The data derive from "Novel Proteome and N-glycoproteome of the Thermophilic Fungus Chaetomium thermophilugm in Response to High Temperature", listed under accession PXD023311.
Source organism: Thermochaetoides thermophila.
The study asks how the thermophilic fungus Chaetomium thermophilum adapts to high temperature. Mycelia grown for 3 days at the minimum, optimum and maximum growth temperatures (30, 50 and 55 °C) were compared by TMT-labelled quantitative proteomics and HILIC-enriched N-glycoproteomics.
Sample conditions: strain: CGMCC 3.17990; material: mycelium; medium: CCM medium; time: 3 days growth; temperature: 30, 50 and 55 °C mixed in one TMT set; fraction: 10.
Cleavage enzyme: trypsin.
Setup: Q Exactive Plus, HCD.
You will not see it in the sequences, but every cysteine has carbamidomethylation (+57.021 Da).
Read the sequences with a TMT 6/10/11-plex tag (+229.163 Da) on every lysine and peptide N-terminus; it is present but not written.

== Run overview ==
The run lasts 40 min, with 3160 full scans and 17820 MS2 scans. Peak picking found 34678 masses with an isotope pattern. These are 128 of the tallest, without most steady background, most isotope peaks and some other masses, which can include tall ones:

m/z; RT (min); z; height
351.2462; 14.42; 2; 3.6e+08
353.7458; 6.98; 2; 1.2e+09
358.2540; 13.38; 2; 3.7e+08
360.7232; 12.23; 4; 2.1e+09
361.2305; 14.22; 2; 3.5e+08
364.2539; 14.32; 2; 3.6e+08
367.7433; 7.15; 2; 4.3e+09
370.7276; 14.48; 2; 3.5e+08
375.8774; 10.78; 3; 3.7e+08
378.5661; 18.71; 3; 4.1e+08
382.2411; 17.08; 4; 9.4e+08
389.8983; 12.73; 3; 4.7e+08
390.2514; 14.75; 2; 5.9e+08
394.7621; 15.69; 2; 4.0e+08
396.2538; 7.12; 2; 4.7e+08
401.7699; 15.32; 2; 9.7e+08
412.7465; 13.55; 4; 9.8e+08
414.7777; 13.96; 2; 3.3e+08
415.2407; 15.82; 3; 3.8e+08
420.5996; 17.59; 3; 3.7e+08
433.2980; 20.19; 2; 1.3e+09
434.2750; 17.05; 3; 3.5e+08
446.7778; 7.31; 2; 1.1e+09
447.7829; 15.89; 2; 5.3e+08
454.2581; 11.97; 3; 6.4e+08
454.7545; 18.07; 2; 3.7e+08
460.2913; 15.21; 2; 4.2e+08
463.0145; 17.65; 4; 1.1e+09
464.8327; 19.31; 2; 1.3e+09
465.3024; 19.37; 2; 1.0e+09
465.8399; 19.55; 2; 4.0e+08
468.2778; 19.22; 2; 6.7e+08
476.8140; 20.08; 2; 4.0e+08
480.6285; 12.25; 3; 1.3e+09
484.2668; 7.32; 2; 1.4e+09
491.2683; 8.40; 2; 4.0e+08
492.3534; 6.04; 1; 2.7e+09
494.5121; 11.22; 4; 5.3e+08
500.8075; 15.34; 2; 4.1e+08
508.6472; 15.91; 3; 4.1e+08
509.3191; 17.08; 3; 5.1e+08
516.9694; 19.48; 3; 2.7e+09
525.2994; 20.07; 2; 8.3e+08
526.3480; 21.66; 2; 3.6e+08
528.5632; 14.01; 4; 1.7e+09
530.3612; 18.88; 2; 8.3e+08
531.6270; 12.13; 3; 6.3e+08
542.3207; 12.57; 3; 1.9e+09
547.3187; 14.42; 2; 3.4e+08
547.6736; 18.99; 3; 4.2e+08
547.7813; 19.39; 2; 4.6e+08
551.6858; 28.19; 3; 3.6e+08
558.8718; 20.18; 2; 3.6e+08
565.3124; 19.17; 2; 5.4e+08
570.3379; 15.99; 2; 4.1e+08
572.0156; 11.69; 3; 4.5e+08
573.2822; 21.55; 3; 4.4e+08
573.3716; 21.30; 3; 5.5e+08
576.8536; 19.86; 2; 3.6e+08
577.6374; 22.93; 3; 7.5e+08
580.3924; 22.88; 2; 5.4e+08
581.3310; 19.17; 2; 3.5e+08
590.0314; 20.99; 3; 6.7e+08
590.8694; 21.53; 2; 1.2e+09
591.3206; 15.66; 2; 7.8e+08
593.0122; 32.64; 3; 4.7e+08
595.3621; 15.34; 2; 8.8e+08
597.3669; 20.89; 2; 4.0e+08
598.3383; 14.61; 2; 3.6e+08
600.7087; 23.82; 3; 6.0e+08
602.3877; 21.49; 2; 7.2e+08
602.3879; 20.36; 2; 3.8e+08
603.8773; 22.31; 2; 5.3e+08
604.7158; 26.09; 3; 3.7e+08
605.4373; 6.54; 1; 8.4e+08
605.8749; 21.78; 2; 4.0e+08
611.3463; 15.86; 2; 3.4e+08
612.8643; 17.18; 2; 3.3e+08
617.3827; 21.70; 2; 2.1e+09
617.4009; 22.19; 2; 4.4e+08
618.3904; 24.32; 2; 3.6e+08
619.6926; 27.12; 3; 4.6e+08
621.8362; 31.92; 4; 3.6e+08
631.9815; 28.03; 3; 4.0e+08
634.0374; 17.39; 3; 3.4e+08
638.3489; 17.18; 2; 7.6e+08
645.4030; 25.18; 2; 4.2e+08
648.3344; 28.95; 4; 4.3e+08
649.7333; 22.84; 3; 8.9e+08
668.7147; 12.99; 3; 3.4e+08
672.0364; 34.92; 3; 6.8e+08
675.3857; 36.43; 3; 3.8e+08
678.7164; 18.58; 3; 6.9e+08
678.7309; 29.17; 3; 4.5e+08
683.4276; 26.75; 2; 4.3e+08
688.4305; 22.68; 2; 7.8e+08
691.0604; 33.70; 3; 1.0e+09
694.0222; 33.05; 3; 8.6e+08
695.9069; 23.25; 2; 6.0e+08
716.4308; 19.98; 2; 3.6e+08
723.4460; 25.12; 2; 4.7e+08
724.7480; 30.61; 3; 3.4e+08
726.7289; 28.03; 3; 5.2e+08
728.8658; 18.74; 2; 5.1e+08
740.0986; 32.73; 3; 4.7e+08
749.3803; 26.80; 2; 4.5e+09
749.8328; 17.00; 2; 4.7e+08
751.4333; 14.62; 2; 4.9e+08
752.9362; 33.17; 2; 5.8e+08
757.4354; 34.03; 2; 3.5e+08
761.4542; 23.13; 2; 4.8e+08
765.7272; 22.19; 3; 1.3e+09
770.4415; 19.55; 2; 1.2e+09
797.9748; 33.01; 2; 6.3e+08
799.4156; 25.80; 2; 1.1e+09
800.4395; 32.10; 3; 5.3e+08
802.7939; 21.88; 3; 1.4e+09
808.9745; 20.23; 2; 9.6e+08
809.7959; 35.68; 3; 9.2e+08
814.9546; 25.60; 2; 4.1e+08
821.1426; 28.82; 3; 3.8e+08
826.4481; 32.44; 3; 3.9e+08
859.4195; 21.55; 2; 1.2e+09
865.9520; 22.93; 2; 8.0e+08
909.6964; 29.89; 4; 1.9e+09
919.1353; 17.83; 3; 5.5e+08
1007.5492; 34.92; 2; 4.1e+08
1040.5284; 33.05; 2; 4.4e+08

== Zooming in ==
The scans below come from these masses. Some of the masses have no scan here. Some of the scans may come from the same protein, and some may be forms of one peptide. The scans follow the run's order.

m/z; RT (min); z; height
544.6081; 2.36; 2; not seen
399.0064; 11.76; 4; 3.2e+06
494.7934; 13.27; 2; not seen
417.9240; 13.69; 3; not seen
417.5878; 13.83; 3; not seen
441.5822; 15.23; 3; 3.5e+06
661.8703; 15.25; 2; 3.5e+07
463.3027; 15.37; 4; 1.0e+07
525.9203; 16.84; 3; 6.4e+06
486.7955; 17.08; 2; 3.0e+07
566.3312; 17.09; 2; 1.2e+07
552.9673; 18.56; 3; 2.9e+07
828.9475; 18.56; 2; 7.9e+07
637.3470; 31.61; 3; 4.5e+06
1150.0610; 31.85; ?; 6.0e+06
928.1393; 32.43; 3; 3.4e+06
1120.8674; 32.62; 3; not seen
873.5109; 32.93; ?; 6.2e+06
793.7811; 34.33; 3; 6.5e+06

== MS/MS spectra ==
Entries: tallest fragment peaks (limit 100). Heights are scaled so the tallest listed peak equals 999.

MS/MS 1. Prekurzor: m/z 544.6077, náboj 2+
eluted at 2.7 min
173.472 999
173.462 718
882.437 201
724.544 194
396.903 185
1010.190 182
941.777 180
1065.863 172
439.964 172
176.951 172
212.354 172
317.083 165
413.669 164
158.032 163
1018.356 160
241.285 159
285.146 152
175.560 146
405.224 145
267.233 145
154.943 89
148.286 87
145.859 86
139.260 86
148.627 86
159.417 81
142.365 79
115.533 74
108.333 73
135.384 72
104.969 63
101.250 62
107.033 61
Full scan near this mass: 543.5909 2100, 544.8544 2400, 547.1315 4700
Assigned peaks: -
Assignment: unidentified

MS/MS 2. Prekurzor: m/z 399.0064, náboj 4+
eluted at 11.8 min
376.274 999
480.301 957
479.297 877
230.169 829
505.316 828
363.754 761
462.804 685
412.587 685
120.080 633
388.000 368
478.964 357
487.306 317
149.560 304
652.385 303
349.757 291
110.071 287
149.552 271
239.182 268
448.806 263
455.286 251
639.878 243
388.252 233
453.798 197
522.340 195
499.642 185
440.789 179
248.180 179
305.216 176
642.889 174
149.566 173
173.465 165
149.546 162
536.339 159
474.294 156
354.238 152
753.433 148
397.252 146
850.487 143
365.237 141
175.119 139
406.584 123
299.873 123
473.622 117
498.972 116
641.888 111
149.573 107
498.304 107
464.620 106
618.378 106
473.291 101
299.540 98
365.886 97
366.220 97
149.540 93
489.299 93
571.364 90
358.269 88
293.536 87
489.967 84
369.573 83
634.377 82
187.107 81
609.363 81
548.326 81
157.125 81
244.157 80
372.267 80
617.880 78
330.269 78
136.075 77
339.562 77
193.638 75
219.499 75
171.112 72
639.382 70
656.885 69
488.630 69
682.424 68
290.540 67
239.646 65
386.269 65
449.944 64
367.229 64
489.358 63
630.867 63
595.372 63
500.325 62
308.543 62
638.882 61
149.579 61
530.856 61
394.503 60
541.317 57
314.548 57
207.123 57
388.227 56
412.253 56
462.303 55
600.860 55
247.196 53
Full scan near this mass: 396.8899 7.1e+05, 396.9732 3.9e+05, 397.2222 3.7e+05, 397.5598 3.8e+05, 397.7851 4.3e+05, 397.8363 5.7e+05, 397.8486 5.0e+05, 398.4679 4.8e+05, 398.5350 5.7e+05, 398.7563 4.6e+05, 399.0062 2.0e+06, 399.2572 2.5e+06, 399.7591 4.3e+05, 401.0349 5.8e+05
Assigned peaks:
y1 +K	376.274
y2 +E	505.316
y3 +F	652.385
y4 +T	753.433
y5 +P	850.487
b1 +R	386.269
b1(2+)	193.638
b2(2+) +K	372.267
b4(3+) +PT	314.548
b6(3+) +FE	406.584
y2-H2O	487.306
y2-H2O(2+)	244.157
y3-H2O	634.377
y6-H2O(2+)	595.372
b2-NH3(2+)	363.754
b4-NH3(2+)	462.804
b5-NH3(2+)	536.339
b6-NH3(2+)	600.860
p-H2O(4+)	394.503
imm(F)	120.080
cleaved tag	230.169
Assignment: RKPTFEK (near certain, 99%)
From: Enoyl CoA hydratase-like protein (CTHT_0052590, G0SDQ2, Chaetomium thermophilum)

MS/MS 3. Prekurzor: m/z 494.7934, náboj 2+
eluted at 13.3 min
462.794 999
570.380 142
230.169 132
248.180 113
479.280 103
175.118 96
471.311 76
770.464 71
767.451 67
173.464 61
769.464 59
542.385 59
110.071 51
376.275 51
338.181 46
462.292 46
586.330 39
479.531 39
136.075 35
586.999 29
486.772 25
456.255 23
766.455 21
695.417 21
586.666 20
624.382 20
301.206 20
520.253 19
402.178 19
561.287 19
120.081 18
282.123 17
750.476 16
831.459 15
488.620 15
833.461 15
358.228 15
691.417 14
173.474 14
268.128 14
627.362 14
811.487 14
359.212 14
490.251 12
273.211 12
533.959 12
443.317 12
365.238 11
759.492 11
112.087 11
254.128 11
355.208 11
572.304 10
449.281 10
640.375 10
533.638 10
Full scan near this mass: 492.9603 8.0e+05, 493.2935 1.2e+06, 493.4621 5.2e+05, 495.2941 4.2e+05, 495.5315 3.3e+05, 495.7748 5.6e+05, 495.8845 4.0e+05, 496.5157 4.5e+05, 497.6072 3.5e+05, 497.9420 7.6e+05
Assigned peaks:
y1 +R	175.118
b1 +A	301.206
b2 +G	358.228
b3 +L	471.311
b4 +V	570.380
y3-CH4SO	355.208
y3-NH3	402.178
y6-CH4SO	624.382
a1	273.211
a3	443.317
a4	542.385
p-CH4SO(2+)	462.794
imm(R-NH3)	112.087
cleaved tag	230.169
Assignment: AGLVPM[Oxidation]R (very likely, 90%)
From: dihydroxy-acid dehydratase (CTHT_0068400, G0SH22, Chaetomium thermophilum)

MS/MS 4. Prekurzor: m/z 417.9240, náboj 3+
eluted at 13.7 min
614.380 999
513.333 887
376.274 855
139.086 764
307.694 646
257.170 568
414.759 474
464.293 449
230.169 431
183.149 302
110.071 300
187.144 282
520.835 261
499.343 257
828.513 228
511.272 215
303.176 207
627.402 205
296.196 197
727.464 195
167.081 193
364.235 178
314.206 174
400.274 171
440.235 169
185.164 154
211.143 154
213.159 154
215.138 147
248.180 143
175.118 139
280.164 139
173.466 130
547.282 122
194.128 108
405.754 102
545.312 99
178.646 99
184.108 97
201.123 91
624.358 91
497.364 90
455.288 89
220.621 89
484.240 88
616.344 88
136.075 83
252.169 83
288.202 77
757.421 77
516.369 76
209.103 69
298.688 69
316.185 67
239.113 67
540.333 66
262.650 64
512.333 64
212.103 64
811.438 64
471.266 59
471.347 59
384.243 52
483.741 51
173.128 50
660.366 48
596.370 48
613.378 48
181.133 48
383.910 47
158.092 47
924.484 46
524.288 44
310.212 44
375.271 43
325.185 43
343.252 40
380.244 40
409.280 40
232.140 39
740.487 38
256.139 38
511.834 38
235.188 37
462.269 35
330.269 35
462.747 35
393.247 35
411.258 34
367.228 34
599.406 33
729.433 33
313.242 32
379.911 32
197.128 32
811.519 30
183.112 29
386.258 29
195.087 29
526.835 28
Assigned peaks:
y1 +R	175.118
y2 +G	232.140
y3 +A	303.176
y4 +H	440.235
y4(2+)	220.621
y5 +A	511.272
y5(2+)	256.139
y6 +I	624.358
b1 +I	343.252
b2 +G	400.274
b3 +V	499.343
b4 +Q	627.402
b5 +I	740.487
b6 +A	811.519
y1-NH3	158.092
a3	471.347
a4	599.406
imm(H)	110.071
cleaved tag	230.169
Assignment: IGVQIAHAGR isolated at M+1 (very likely, 90%)
From: NADH:flavin oxidoreductase/NADH oxidase N-terminal domain-containing protein (CTHT_0047330, G0S9V6, Chaetomium thermophilum)

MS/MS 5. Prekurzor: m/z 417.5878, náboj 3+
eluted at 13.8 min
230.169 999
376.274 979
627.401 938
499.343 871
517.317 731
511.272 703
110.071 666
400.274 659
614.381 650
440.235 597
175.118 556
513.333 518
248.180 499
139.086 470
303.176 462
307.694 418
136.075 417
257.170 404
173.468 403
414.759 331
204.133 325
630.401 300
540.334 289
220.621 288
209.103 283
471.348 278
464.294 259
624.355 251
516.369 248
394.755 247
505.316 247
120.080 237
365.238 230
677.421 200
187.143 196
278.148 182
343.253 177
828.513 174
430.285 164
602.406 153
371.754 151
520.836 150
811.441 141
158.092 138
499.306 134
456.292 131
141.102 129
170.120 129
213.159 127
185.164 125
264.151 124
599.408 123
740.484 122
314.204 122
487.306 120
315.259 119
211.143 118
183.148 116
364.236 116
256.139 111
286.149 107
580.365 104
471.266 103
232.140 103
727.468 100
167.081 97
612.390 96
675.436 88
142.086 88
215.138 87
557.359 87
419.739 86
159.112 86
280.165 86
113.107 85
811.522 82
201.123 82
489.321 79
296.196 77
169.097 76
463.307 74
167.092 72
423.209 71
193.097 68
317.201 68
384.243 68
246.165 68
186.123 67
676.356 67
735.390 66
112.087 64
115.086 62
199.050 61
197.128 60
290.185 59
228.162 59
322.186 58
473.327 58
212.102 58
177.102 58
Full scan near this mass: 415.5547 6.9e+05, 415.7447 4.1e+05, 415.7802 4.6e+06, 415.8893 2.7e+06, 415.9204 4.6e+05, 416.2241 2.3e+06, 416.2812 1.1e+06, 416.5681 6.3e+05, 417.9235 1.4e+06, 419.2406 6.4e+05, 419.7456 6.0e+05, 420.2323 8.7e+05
Assigned peaks:
y1 +R	175.118
y2 +G	232.140
y3 +A	303.176
y4 +H	440.235
y4(2+)	220.621
y5 +A	511.272
y5(2+)	256.139
y6 +I	624.355
b1 +I	343.253
b2 +G	400.274
b3 +V	499.343
b4 +Q	627.401
b5 +I	740.484
b6 +A	811.522
y1-NH3	158.092
y3-NH3	286.149
y4-NH3	423.209
y7-NH3	735.390
a1	315.259
a3	471.348
a4	599.408
int(IAH)	322.186
imm(H)	110.071
imm(R-NH3)	112.087
cleaved tag	230.169
Assignment: IGVQIAHAGR (near certain, 99%)
From: NADH:flavin oxidoreductase/NADH oxidase N-terminal domain-containing protein (CTHT_0047330, G0S9V6, Chaetomium thermophilum)

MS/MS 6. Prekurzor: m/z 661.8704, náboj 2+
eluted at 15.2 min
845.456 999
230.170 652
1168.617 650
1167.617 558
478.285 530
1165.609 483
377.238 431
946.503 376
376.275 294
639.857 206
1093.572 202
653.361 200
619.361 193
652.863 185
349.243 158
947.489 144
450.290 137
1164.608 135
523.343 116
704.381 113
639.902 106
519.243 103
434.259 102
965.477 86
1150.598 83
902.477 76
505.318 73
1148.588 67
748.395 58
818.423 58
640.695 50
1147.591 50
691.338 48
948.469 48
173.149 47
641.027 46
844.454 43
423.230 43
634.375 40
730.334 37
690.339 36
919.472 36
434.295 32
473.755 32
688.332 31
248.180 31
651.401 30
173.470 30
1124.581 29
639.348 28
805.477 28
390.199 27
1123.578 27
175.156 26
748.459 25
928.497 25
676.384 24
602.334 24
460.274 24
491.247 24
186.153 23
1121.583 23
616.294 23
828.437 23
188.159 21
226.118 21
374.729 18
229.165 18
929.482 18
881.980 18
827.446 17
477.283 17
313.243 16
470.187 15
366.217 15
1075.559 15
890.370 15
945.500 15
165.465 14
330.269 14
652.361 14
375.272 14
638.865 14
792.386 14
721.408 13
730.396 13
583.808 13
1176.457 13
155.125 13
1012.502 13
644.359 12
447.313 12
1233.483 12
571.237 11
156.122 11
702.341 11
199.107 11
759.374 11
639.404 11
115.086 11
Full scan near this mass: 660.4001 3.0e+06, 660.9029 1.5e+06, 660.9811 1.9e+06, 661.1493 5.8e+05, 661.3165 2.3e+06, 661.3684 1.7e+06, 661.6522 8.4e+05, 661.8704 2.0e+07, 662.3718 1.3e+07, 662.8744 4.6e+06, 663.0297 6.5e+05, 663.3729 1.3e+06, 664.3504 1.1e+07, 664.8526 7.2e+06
Assigned peaks:
y1 +K	376.275
y2 +E	505.318
y3 +N	619.361
y4 +E	748.395
y5 +P	845.456
y5(2+)	423.230
y6 +T	946.503
y6(2+)	473.755
b1 +F	377.238
b2 +T	478.285
b4 +PE	704.381
b5 +N	818.423
y3-NH3	602.334
y4-H2O	730.396
y5-H2O	827.446
y6-H2O	928.497
y6-NH3	929.482
b2-H2O	460.274
a1	349.243
a2	450.290
a4	676.384
p-H2O(2+)	652.863
p-NH3(2+)	653.361
int(TP)	199.107
int(PENE)	470.187
cleaved tag	230.170
Assignment: FTPENEK (near certain, 99%)
From: Uncharacterized protein (CTHT_0052320, G0SDM6, Chaetomium thermophilum)

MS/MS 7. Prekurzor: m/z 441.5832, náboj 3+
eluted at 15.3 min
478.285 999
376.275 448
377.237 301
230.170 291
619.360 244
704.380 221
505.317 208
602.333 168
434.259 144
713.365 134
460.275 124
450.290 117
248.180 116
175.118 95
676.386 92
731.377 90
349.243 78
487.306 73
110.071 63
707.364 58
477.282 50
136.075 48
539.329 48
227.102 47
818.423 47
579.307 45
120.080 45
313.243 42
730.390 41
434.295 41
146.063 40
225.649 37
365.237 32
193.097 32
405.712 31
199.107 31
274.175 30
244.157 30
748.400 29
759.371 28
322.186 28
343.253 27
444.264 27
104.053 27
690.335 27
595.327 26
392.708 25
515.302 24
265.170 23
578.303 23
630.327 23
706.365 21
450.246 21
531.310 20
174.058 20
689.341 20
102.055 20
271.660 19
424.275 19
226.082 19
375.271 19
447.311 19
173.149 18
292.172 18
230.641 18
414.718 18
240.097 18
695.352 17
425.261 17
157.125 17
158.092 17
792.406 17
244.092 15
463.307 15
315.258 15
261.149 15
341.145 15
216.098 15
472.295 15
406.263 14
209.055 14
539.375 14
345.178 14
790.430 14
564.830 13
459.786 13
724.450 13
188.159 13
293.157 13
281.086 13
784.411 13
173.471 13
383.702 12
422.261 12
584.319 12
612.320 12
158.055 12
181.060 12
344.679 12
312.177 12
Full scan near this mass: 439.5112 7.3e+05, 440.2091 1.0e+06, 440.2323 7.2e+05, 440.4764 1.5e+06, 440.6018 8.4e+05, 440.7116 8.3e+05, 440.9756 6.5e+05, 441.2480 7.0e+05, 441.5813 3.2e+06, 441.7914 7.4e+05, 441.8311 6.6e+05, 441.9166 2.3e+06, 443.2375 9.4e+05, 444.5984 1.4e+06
Same neutral mass as scan 6, at another charge and at about the same time. Recurring here: scan 6's b1, b2, b4, b5, y1, y2, y3 and y4.
Assigned peaks:
y1 +K	376.275
y2 +E	505.317
y3 +N	619.360
y4 +E	748.400
b1 +F	377.237
b2 +T	478.285
b4 +PE	704.380
b5 +N	818.423
y2-H2O	487.306
y2-H2O(2+)	244.157
y3-NH3	602.333
y4-H2O	730.390
y4-NH3	731.377
y5-NH3(2+)	414.718
b2-H2O	460.275
a1	349.243
a2	450.290
a4	676.386
a5	790.430
int(TP)	199.107
int(EN-CO)	216.098
int(EN-H2O)	226.082
int(PE)	227.102
int(EN)	244.092
int(PEN)	341.145
imm(E)	102.055
imm(F)	120.080
cleaved tag	230.170
Assignment: FTPENEK (near certain, 99%)
From: Uncharacterized protein (CTHT_0052320, G0SDM6, Chaetomium thermophilum)

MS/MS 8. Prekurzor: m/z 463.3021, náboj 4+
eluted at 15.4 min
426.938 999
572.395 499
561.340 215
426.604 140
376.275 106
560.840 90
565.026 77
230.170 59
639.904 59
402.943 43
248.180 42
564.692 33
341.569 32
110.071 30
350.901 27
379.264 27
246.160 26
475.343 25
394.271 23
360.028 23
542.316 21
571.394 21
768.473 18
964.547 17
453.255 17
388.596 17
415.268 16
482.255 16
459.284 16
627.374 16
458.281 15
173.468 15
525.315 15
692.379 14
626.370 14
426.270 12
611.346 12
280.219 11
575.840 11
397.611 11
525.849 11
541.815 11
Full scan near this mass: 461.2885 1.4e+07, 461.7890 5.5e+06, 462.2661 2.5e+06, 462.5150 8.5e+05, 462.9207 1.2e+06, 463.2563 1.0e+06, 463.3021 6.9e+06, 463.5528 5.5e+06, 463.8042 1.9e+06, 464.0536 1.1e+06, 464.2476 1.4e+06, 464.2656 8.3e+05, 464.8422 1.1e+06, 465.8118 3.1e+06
Assigned peaks: -
Assignment: not identified

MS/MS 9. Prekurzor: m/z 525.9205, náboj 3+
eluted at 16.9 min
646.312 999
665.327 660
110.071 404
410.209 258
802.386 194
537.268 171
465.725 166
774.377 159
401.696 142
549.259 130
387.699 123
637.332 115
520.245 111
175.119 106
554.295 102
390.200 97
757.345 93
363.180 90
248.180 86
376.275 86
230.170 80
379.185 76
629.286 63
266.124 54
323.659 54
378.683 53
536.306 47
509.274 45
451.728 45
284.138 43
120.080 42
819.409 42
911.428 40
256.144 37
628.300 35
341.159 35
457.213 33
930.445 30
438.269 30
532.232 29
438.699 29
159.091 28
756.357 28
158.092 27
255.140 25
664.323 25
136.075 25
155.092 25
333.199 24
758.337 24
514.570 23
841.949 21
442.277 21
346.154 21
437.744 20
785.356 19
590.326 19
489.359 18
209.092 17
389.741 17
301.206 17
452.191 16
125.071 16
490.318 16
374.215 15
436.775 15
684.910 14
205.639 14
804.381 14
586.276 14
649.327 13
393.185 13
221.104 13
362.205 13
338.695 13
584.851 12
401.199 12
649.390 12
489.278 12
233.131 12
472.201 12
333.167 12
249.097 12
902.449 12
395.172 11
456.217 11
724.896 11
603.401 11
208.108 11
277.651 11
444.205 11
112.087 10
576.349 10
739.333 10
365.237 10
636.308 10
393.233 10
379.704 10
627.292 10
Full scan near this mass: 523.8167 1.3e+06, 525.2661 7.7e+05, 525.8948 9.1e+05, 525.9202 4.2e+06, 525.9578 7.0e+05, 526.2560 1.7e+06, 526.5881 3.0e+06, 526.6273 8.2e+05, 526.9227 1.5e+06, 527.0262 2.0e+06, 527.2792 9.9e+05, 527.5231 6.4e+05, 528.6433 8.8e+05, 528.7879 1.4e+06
Assigned peaks:
y1 +R	175.119
y3 +GM	363.180
y4 +W	549.259
y5 +P	646.312
y5(2+)	323.659
y6 +Q	774.377
y7 +H	911.428
y7(2+)	456.217
y8(2+) +Q	520.245
b1 +C	390.200
b2 +F	537.268
b3 +Q	665.327
b4 +H	802.386
b4(2+)	401.696
b5 +Q	930.445
b5(2+)	465.725
y1-NH3	158.092
y3-NH3	346.154
y4-NH3	532.232
y5-NH3	629.286
y6-NH3	757.345
b4-NH3	785.356
b4-NH3(2+)	393.185
b5-NH3(2+)	457.213
b8-NH3(2+)	627.292
a1	362.205
a2	509.274
a3	637.332
a5	902.449
int(PW-CO)	256.144
int(QH)	266.124
int(PW)	284.138
int(PWG)	341.159
int(PWGM)	472.201
imm(H)	110.071
imm(R-NH3)	112.087
imm(F)	120.080
imm(W)	159.091
cleaved tag	230.170
Assignment: CFQHQPWGMR (near certain, 99%)
From: Uncharacterized protein (CTHT_0063740, G0SEH2, Chaetomium thermophilum)

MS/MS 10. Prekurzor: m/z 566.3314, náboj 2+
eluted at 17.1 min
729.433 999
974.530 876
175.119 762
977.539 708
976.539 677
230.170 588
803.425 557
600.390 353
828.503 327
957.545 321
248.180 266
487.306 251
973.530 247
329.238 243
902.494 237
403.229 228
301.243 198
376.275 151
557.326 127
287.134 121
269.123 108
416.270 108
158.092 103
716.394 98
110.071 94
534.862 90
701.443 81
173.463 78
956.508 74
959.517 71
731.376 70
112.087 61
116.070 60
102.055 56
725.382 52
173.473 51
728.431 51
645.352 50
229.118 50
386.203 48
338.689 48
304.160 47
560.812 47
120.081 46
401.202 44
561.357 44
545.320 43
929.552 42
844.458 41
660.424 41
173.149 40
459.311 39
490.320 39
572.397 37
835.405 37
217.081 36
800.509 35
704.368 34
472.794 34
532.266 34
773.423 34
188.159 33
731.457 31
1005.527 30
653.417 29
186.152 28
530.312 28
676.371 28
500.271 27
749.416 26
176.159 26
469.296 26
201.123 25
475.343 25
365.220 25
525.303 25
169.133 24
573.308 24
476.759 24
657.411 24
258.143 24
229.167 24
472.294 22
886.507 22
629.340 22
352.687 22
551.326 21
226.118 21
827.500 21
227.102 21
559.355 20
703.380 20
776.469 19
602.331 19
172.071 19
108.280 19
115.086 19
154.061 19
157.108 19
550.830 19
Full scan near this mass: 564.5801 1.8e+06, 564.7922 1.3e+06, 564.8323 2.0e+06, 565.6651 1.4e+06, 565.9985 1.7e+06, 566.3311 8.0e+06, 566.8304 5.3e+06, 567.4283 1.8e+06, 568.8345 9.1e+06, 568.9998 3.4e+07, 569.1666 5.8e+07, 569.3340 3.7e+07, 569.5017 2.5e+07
Assigned peaks:
y1 +R	175.119
y2 +E	304.160
y3 +V	403.229
y5 +LE	645.352
y6 +A	716.394
y7 +S	803.425
b1 +V	329.238
b2 +S	416.270
b3 +A	487.306
b4 +L	600.390
b5 +E	729.433
b6 +V	828.503
b7 +E	957.545
y1-H2O	157.108
y1-NH3	158.092
y2-NH3	287.134
y3-NH3	386.203
b3-H2O	469.296
a1	301.243
a3	459.311
a4	572.397
a5	701.443
a6	800.509
a7	929.552
p-H2O(2+)	557.326
int(EV-CO)	201.123
int(EV)	229.118
int(SALE)	401.202
imm(E)	102.055
imm(R-NH3)	112.087
cleaved tag	230.170
Assignment: VSALEVER (near certain, 99%)
From: Uncharacterized protein (CTHT_0058440, G0SCU3, Chaetomium thermophilum)

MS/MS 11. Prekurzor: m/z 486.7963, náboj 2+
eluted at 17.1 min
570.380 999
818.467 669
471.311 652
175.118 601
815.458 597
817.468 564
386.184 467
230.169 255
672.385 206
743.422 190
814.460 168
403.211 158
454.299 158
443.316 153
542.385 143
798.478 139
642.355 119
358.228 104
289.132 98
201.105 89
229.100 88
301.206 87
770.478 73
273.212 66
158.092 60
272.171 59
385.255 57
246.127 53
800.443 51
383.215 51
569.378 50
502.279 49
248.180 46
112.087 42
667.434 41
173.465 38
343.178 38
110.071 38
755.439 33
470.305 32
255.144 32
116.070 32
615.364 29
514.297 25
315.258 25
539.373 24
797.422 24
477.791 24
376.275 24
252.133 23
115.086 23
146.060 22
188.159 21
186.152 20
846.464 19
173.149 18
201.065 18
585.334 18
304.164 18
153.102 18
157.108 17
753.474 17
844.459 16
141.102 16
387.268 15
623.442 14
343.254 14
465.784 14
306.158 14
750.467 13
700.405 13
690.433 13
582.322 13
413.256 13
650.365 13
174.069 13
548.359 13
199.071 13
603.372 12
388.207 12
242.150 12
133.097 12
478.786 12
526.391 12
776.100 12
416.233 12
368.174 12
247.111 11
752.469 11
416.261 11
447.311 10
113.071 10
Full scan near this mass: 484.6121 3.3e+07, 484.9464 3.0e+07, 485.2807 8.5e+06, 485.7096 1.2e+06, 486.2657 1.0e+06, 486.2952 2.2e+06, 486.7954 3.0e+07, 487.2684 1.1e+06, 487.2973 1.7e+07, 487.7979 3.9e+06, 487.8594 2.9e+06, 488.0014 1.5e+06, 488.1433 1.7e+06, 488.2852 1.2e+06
Compared with scan 3, this peptide measures about 15.99 Da lighter. The peaks in common include scan 3's b1, b2, b3, b4 and y1.
Assigned peaks:
y1 +R	175.118
y2 +M	306.158
y3 +P	403.211
y4 +V	502.279
y5 +L	615.364
y6 +G	672.385
b1 +A	301.206
b2 +G	358.228
b3 +L	471.311
b4 +V	570.380
b5 +P	667.434
b6 +M	798.478
y1-H2O	157.108
y1-NH3	158.092
y2-NH3	289.132
y3-NH3	386.184
a1	273.212
a3	443.316
a4	542.385
a6	770.478
p-H2O(2+)	477.791
int(PM-CO)	201.105
int(PM)	229.100
imm(R-NH3)	112.087
cleaved tag	230.169
Assignment: AGLVPMR (near certain, 99%)
From: dihydroxy-acid dehydratase (CTHT_0068400, G0SH22, Chaetomium thermophilum)

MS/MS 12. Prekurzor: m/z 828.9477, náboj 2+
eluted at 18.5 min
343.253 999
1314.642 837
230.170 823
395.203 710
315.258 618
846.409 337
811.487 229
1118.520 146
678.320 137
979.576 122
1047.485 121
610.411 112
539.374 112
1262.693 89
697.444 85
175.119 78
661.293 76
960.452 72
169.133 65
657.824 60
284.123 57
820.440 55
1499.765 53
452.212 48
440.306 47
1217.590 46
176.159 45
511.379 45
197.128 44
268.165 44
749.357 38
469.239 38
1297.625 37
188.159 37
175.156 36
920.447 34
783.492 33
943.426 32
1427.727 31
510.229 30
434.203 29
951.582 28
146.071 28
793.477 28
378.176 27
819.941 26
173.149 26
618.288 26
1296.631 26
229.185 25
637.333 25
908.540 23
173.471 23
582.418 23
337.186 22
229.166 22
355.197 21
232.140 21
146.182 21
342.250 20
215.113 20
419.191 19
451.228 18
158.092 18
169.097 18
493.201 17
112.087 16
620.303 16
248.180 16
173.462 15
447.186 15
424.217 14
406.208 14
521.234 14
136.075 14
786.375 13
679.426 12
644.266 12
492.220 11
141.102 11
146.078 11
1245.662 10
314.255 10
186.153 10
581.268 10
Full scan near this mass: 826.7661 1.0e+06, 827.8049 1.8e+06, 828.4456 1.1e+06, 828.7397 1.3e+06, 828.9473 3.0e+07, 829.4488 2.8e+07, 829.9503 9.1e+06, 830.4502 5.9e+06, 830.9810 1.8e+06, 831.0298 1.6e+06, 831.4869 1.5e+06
Assigned peaks:
y1 +R	175.119
y2 +G	232.140
y3 +Y	395.203
y4 +D	510.229
y5 +A	581.268
y6 +P	678.320
y7 +A	749.357
y8 +P	846.409
y9 +N	960.452
y10 +S	1047.485
y11 +A	1118.520
y12 +V	1217.590
y13 +P	1314.642
y13(2+)	657.824
b1 +L	343.253
b2 +P	440.306
b3 +V	539.374
b4 +A	610.411
b5 +S	697.444
b6 +N	811.487
b7 +P	908.540
b8 +A	979.576
b11 +PAD	1262.693
y1-NH3	158.092
y2-NH3	215.113
y3-NH3	378.176
y4-H2O	492.220
y4-NH3	493.201
y6-NH3	661.293
y9-NH3	943.426
y13-H2O	1296.631
y13-NH3	1297.625
b6-H2O	793.477
b11-NH3	1245.662
a1	315.258
a3	511.379
a4	582.418
a6	783.492
a8	951.582
p-H2O(2+)	819.941
p-NH3(2+)	820.440
int(PA-CO)	141.102
int(PA)	169.097
int(PV-CO)	169.133
int(PV)	197.128
int(PVA)	268.165
int(PAD)	284.123
int(PAPA)	337.186
int(PVAS)	355.197
int(PADY)	447.186
int(PAPAD)	452.212
int(PVASN)	469.239
imm(R-NH3)	112.087
imm(Y)	136.075
cleaved tag	230.170
Assignment: LPVASNPAPADYGR (near certain, 99%)
From: Uncharacterized protein (CTHT_0062700, G0SE71, Chaetomium thermophilum)

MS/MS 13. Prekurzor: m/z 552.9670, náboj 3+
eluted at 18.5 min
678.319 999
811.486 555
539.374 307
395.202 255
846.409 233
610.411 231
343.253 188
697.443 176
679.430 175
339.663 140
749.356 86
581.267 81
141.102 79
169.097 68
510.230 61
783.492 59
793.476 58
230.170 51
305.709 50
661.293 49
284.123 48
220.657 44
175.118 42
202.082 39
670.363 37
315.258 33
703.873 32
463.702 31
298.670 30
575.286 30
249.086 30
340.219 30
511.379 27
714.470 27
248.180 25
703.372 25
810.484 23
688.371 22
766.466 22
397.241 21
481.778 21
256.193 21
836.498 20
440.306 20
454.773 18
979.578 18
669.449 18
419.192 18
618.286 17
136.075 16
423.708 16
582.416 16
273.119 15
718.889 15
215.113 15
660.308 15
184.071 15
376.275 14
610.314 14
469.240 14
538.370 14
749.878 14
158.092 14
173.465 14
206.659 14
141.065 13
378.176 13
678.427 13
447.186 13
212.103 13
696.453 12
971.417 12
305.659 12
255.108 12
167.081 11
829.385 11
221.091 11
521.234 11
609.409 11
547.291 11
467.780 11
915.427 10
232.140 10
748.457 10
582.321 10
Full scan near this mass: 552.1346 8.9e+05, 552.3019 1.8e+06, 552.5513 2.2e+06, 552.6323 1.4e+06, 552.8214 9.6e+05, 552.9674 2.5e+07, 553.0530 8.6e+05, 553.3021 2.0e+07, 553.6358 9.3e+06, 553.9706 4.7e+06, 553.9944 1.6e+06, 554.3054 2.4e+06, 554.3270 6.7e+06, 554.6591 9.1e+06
The same neutral mass as scan 12, at another charge and at about the same time. Shared peaks include that scan's y1, y2, y3, y4, y5, y6, y7 and y8.
Assigned peaks:
y1 +R	175.118
y2 +G	232.140
y3 +Y	395.202
y4 +D	510.230
y5 +A	581.267
y6 +P	678.319
y6(2+)	339.663
y7 +A	749.356
y8 +P	846.409
y8(2+)	423.708
b1 +L	343.253
b2 +P	440.306
b3 +V	539.374
b4 +A	610.411
b5 +S	697.443
b6 +N	811.486
b8 +PA	979.578
y1-NH3	158.092
y2-NH3	215.113
y3-NH3	378.176
y6-H2O	660.308
y6-NH3	661.293
y8-NH3	829.385
b5-H2O	679.430
b6-H2O	793.476
a1	315.258
a3	511.379
a4	582.416
a5	669.449
a6	783.492
p-NH3(3+)	547.291
int(PA-CO)	141.102
int(PA)	169.097
int(SN-H2O)	184.071
int(SN)	202.082
int(NP)	212.103
int(YG)	221.091
int(ASN-H2O)	255.108
int(ASN)	273.119
int(PAD)	284.123
int(PADY)	447.186
int(PVASN)	469.240
imm(Y)	136.075
cleaved tag	230.170
Assignment: LPVASNPAPADYGR (near certain, 99%)
From: Uncharacterized protein (CTHT_0062700, G0SE71, Chaetomium thermophilum)

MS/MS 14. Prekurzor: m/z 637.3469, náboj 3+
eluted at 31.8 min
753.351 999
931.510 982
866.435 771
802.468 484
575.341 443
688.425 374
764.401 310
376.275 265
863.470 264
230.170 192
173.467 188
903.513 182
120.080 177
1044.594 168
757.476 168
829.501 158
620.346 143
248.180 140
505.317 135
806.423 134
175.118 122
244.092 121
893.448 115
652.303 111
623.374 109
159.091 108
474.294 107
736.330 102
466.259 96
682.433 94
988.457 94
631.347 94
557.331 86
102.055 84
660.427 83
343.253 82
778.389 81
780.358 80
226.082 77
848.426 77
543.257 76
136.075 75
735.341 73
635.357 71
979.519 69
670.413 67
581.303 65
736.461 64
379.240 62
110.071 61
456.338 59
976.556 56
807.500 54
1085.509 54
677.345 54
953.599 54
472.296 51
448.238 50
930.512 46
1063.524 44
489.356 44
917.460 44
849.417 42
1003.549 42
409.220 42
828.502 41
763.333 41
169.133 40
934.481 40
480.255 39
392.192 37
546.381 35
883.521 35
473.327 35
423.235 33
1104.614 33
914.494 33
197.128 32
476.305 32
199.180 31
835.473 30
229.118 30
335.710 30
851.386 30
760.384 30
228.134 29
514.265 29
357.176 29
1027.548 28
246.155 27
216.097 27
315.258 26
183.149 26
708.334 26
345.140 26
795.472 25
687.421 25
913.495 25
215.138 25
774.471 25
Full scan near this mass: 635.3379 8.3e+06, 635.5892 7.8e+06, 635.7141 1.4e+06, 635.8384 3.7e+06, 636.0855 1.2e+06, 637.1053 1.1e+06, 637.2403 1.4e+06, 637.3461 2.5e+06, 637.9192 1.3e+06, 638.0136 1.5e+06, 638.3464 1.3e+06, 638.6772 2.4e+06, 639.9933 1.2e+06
Assigned peaks:
y1 +K	376.275
y2 +E	505.317
y3 +D	620.346
y4 +W	806.423
y5 +Q	934.481
b2 +EL	472.296
b3 +Y	635.357
b4 +E	764.401
b5 +V	863.470
b6 +I	976.556
b7 +Q	1104.614
y5-NH3	917.460
a5	835.473
p-H2O(3+)	631.347
imm(E)	102.055
imm(Y)	136.075
imm(W)	159.091
cleaved tag	230.170
Assignment: ELYEVIQWDEK (very likely, 95%)
From: Intermembrane lipid transfer protein VPS13 (VPS13, G0S3B8, Chaetomium thermophilum)
Another precursor seems to contribute: LMTINEIINGTAYAR, charge 3, m/z 637.02; its peaks: y1 175.118, y2 246.155, y3 409.220, b2 474.294, y4 480.255, b3 575.341, y5 581.303, b4 688.425, b5 802.468, b6 931.510, b7 1044.594

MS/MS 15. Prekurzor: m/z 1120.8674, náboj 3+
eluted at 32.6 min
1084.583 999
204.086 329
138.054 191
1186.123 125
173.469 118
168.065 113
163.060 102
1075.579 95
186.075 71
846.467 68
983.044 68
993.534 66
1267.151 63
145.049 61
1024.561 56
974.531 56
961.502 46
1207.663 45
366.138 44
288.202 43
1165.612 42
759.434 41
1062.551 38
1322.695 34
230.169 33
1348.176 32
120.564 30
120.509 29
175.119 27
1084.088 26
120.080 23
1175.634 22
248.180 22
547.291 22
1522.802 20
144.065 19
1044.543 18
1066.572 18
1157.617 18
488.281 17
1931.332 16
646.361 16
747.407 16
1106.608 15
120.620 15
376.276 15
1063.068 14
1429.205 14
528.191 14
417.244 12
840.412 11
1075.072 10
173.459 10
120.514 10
Assigned peaks: -
Assignment: not identified

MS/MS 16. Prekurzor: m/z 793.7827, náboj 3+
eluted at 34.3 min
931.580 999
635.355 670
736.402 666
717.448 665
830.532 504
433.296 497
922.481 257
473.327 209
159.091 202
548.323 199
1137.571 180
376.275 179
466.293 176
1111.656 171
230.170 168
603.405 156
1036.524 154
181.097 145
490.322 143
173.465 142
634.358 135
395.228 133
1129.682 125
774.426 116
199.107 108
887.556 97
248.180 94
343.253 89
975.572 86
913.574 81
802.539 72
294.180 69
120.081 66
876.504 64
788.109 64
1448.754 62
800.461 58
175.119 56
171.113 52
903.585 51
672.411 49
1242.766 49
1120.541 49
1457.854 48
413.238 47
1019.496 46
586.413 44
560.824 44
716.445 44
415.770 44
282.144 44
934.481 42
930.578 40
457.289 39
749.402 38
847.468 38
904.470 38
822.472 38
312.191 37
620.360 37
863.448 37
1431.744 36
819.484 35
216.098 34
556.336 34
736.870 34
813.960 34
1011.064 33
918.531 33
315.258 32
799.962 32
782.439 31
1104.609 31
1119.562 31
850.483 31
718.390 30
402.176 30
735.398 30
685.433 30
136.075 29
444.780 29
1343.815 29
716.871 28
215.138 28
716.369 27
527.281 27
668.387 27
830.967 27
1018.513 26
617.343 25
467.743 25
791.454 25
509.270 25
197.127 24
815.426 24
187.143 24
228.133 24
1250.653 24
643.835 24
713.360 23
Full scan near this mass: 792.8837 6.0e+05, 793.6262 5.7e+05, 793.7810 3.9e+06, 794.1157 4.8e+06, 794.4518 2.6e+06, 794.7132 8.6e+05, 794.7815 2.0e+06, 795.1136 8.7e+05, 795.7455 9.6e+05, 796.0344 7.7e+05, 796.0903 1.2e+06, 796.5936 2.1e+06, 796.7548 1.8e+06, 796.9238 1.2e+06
Assigned peaks:
y1 +K	376.275
y2 +G	433.296
y3 +D	548.323
y4 +S	635.355
y5 +T	736.402
y6 +W	922.481
y7 +N	1036.524
y8 +T	1137.571
y9 +I	1250.653
y11 +PT	1448.754
b1 +I	343.253
b2 +F	490.322
b3 +L	603.405
b4 +N	717.448
b5 +I	830.532
b6 +T	931.580
b8 +PT	1129.682
b9 +I	1242.766
b10 +T	1343.815
b11 +N	1457.854
y4-H2O	617.343
y5-H2O	718.390
y6-H2O	904.470
y7-H2O	1018.513
y7-NH3	1019.496
y8-H2O	1119.562
y8-NH3	1120.541
y11-NH3(2+)	716.369
b6-H2O	913.574
a1	315.258
a5	802.539
a6	903.585
p-NH3(3+)	788.109
int(TP-CO)	171.113
int(TP-H2O)	181.097
int(IT-CO)	187.143
int(IT-H2O)	197.127
int(TP)	199.107
int(IT)	215.138
int(TN)	216.098
int(LN)	228.133
int(ITP-H2O)	294.180
int(ITP)	312.191
int(TNW)	402.176
int(ITPT)	413.238
int(PTITN)	527.281
int(PTITNW)	713.360
imm(F)	120.081
imm(W)	159.091
cleaved tag	230.170
y11-NH3(2+) M+1	716.871
Assignment: IFLNITPTITNWTSDGK (near certain, 99%)
From: Trafficking protein particle complex subunit BET3 (CTHT_0047240, G0S9U8, Chaetomium thermophilum)

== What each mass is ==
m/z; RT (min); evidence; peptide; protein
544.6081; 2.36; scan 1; unassigned; -
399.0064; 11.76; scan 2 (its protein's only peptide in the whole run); RKPTFEK; Enoyl CoA hydratase-like protein (G0SDQ2) (rests on one peptide)
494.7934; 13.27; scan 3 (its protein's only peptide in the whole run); AGLVPM[Oxidation]R; dihydroxy-acid dehydratase (G0SH22) (rests on one peptide)
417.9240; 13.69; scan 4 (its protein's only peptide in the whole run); IGVQIAHAGR isolated at M+1; NADH:flavin oxidoreductase/NADH oxidase N-terminal domain-containing protein (G0S9V6) (rests on one peptide)
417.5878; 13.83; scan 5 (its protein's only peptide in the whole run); IGVQIAHAGR; NADH:flavin oxidoreductase/NADH oxidase N-terminal domain-containing protein (G0S9V6) (rests on one peptide)
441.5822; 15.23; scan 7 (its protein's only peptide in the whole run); FTPENEK; Uncharacterized protein (G0SDM6) (rests on one peptide)
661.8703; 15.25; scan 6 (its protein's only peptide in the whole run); FTPENEK; Uncharacterized protein (G0SDM6) (rests on one peptide)
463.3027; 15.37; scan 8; unassigned; -
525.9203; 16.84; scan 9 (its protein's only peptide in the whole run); CFQHQPWGMR; Uncharacterized protein (G0SEH2) (rests on one peptide)
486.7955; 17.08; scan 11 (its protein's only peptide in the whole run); AGLVPMR; dihydroxy-acid dehydratase (G0SH22) (rests on one peptide)
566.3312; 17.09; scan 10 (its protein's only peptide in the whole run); VSALEVER; Uncharacterized protein (G0SCU3) (rests on one peptide)
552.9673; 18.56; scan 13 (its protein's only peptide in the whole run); LPVASNPAPADYGR; Uncharacterized protein (G0SE71) (rests on one peptide)
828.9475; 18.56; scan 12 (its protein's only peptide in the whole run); LPVASNPAPADYGR; Uncharacterized protein (G0SE71) (rests on one peptide)
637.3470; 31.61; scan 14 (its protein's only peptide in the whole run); ELYEVIQWDEK; VPS13 (rests on one peptide)
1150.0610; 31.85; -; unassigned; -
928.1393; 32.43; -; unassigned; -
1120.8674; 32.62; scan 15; unassigned; -
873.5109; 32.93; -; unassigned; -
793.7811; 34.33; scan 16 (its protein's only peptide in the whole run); IFLNITPTITNWTSDGK; Trafficking protein particle complex subunit BET3 (G0S9U8) (rests on one peptide)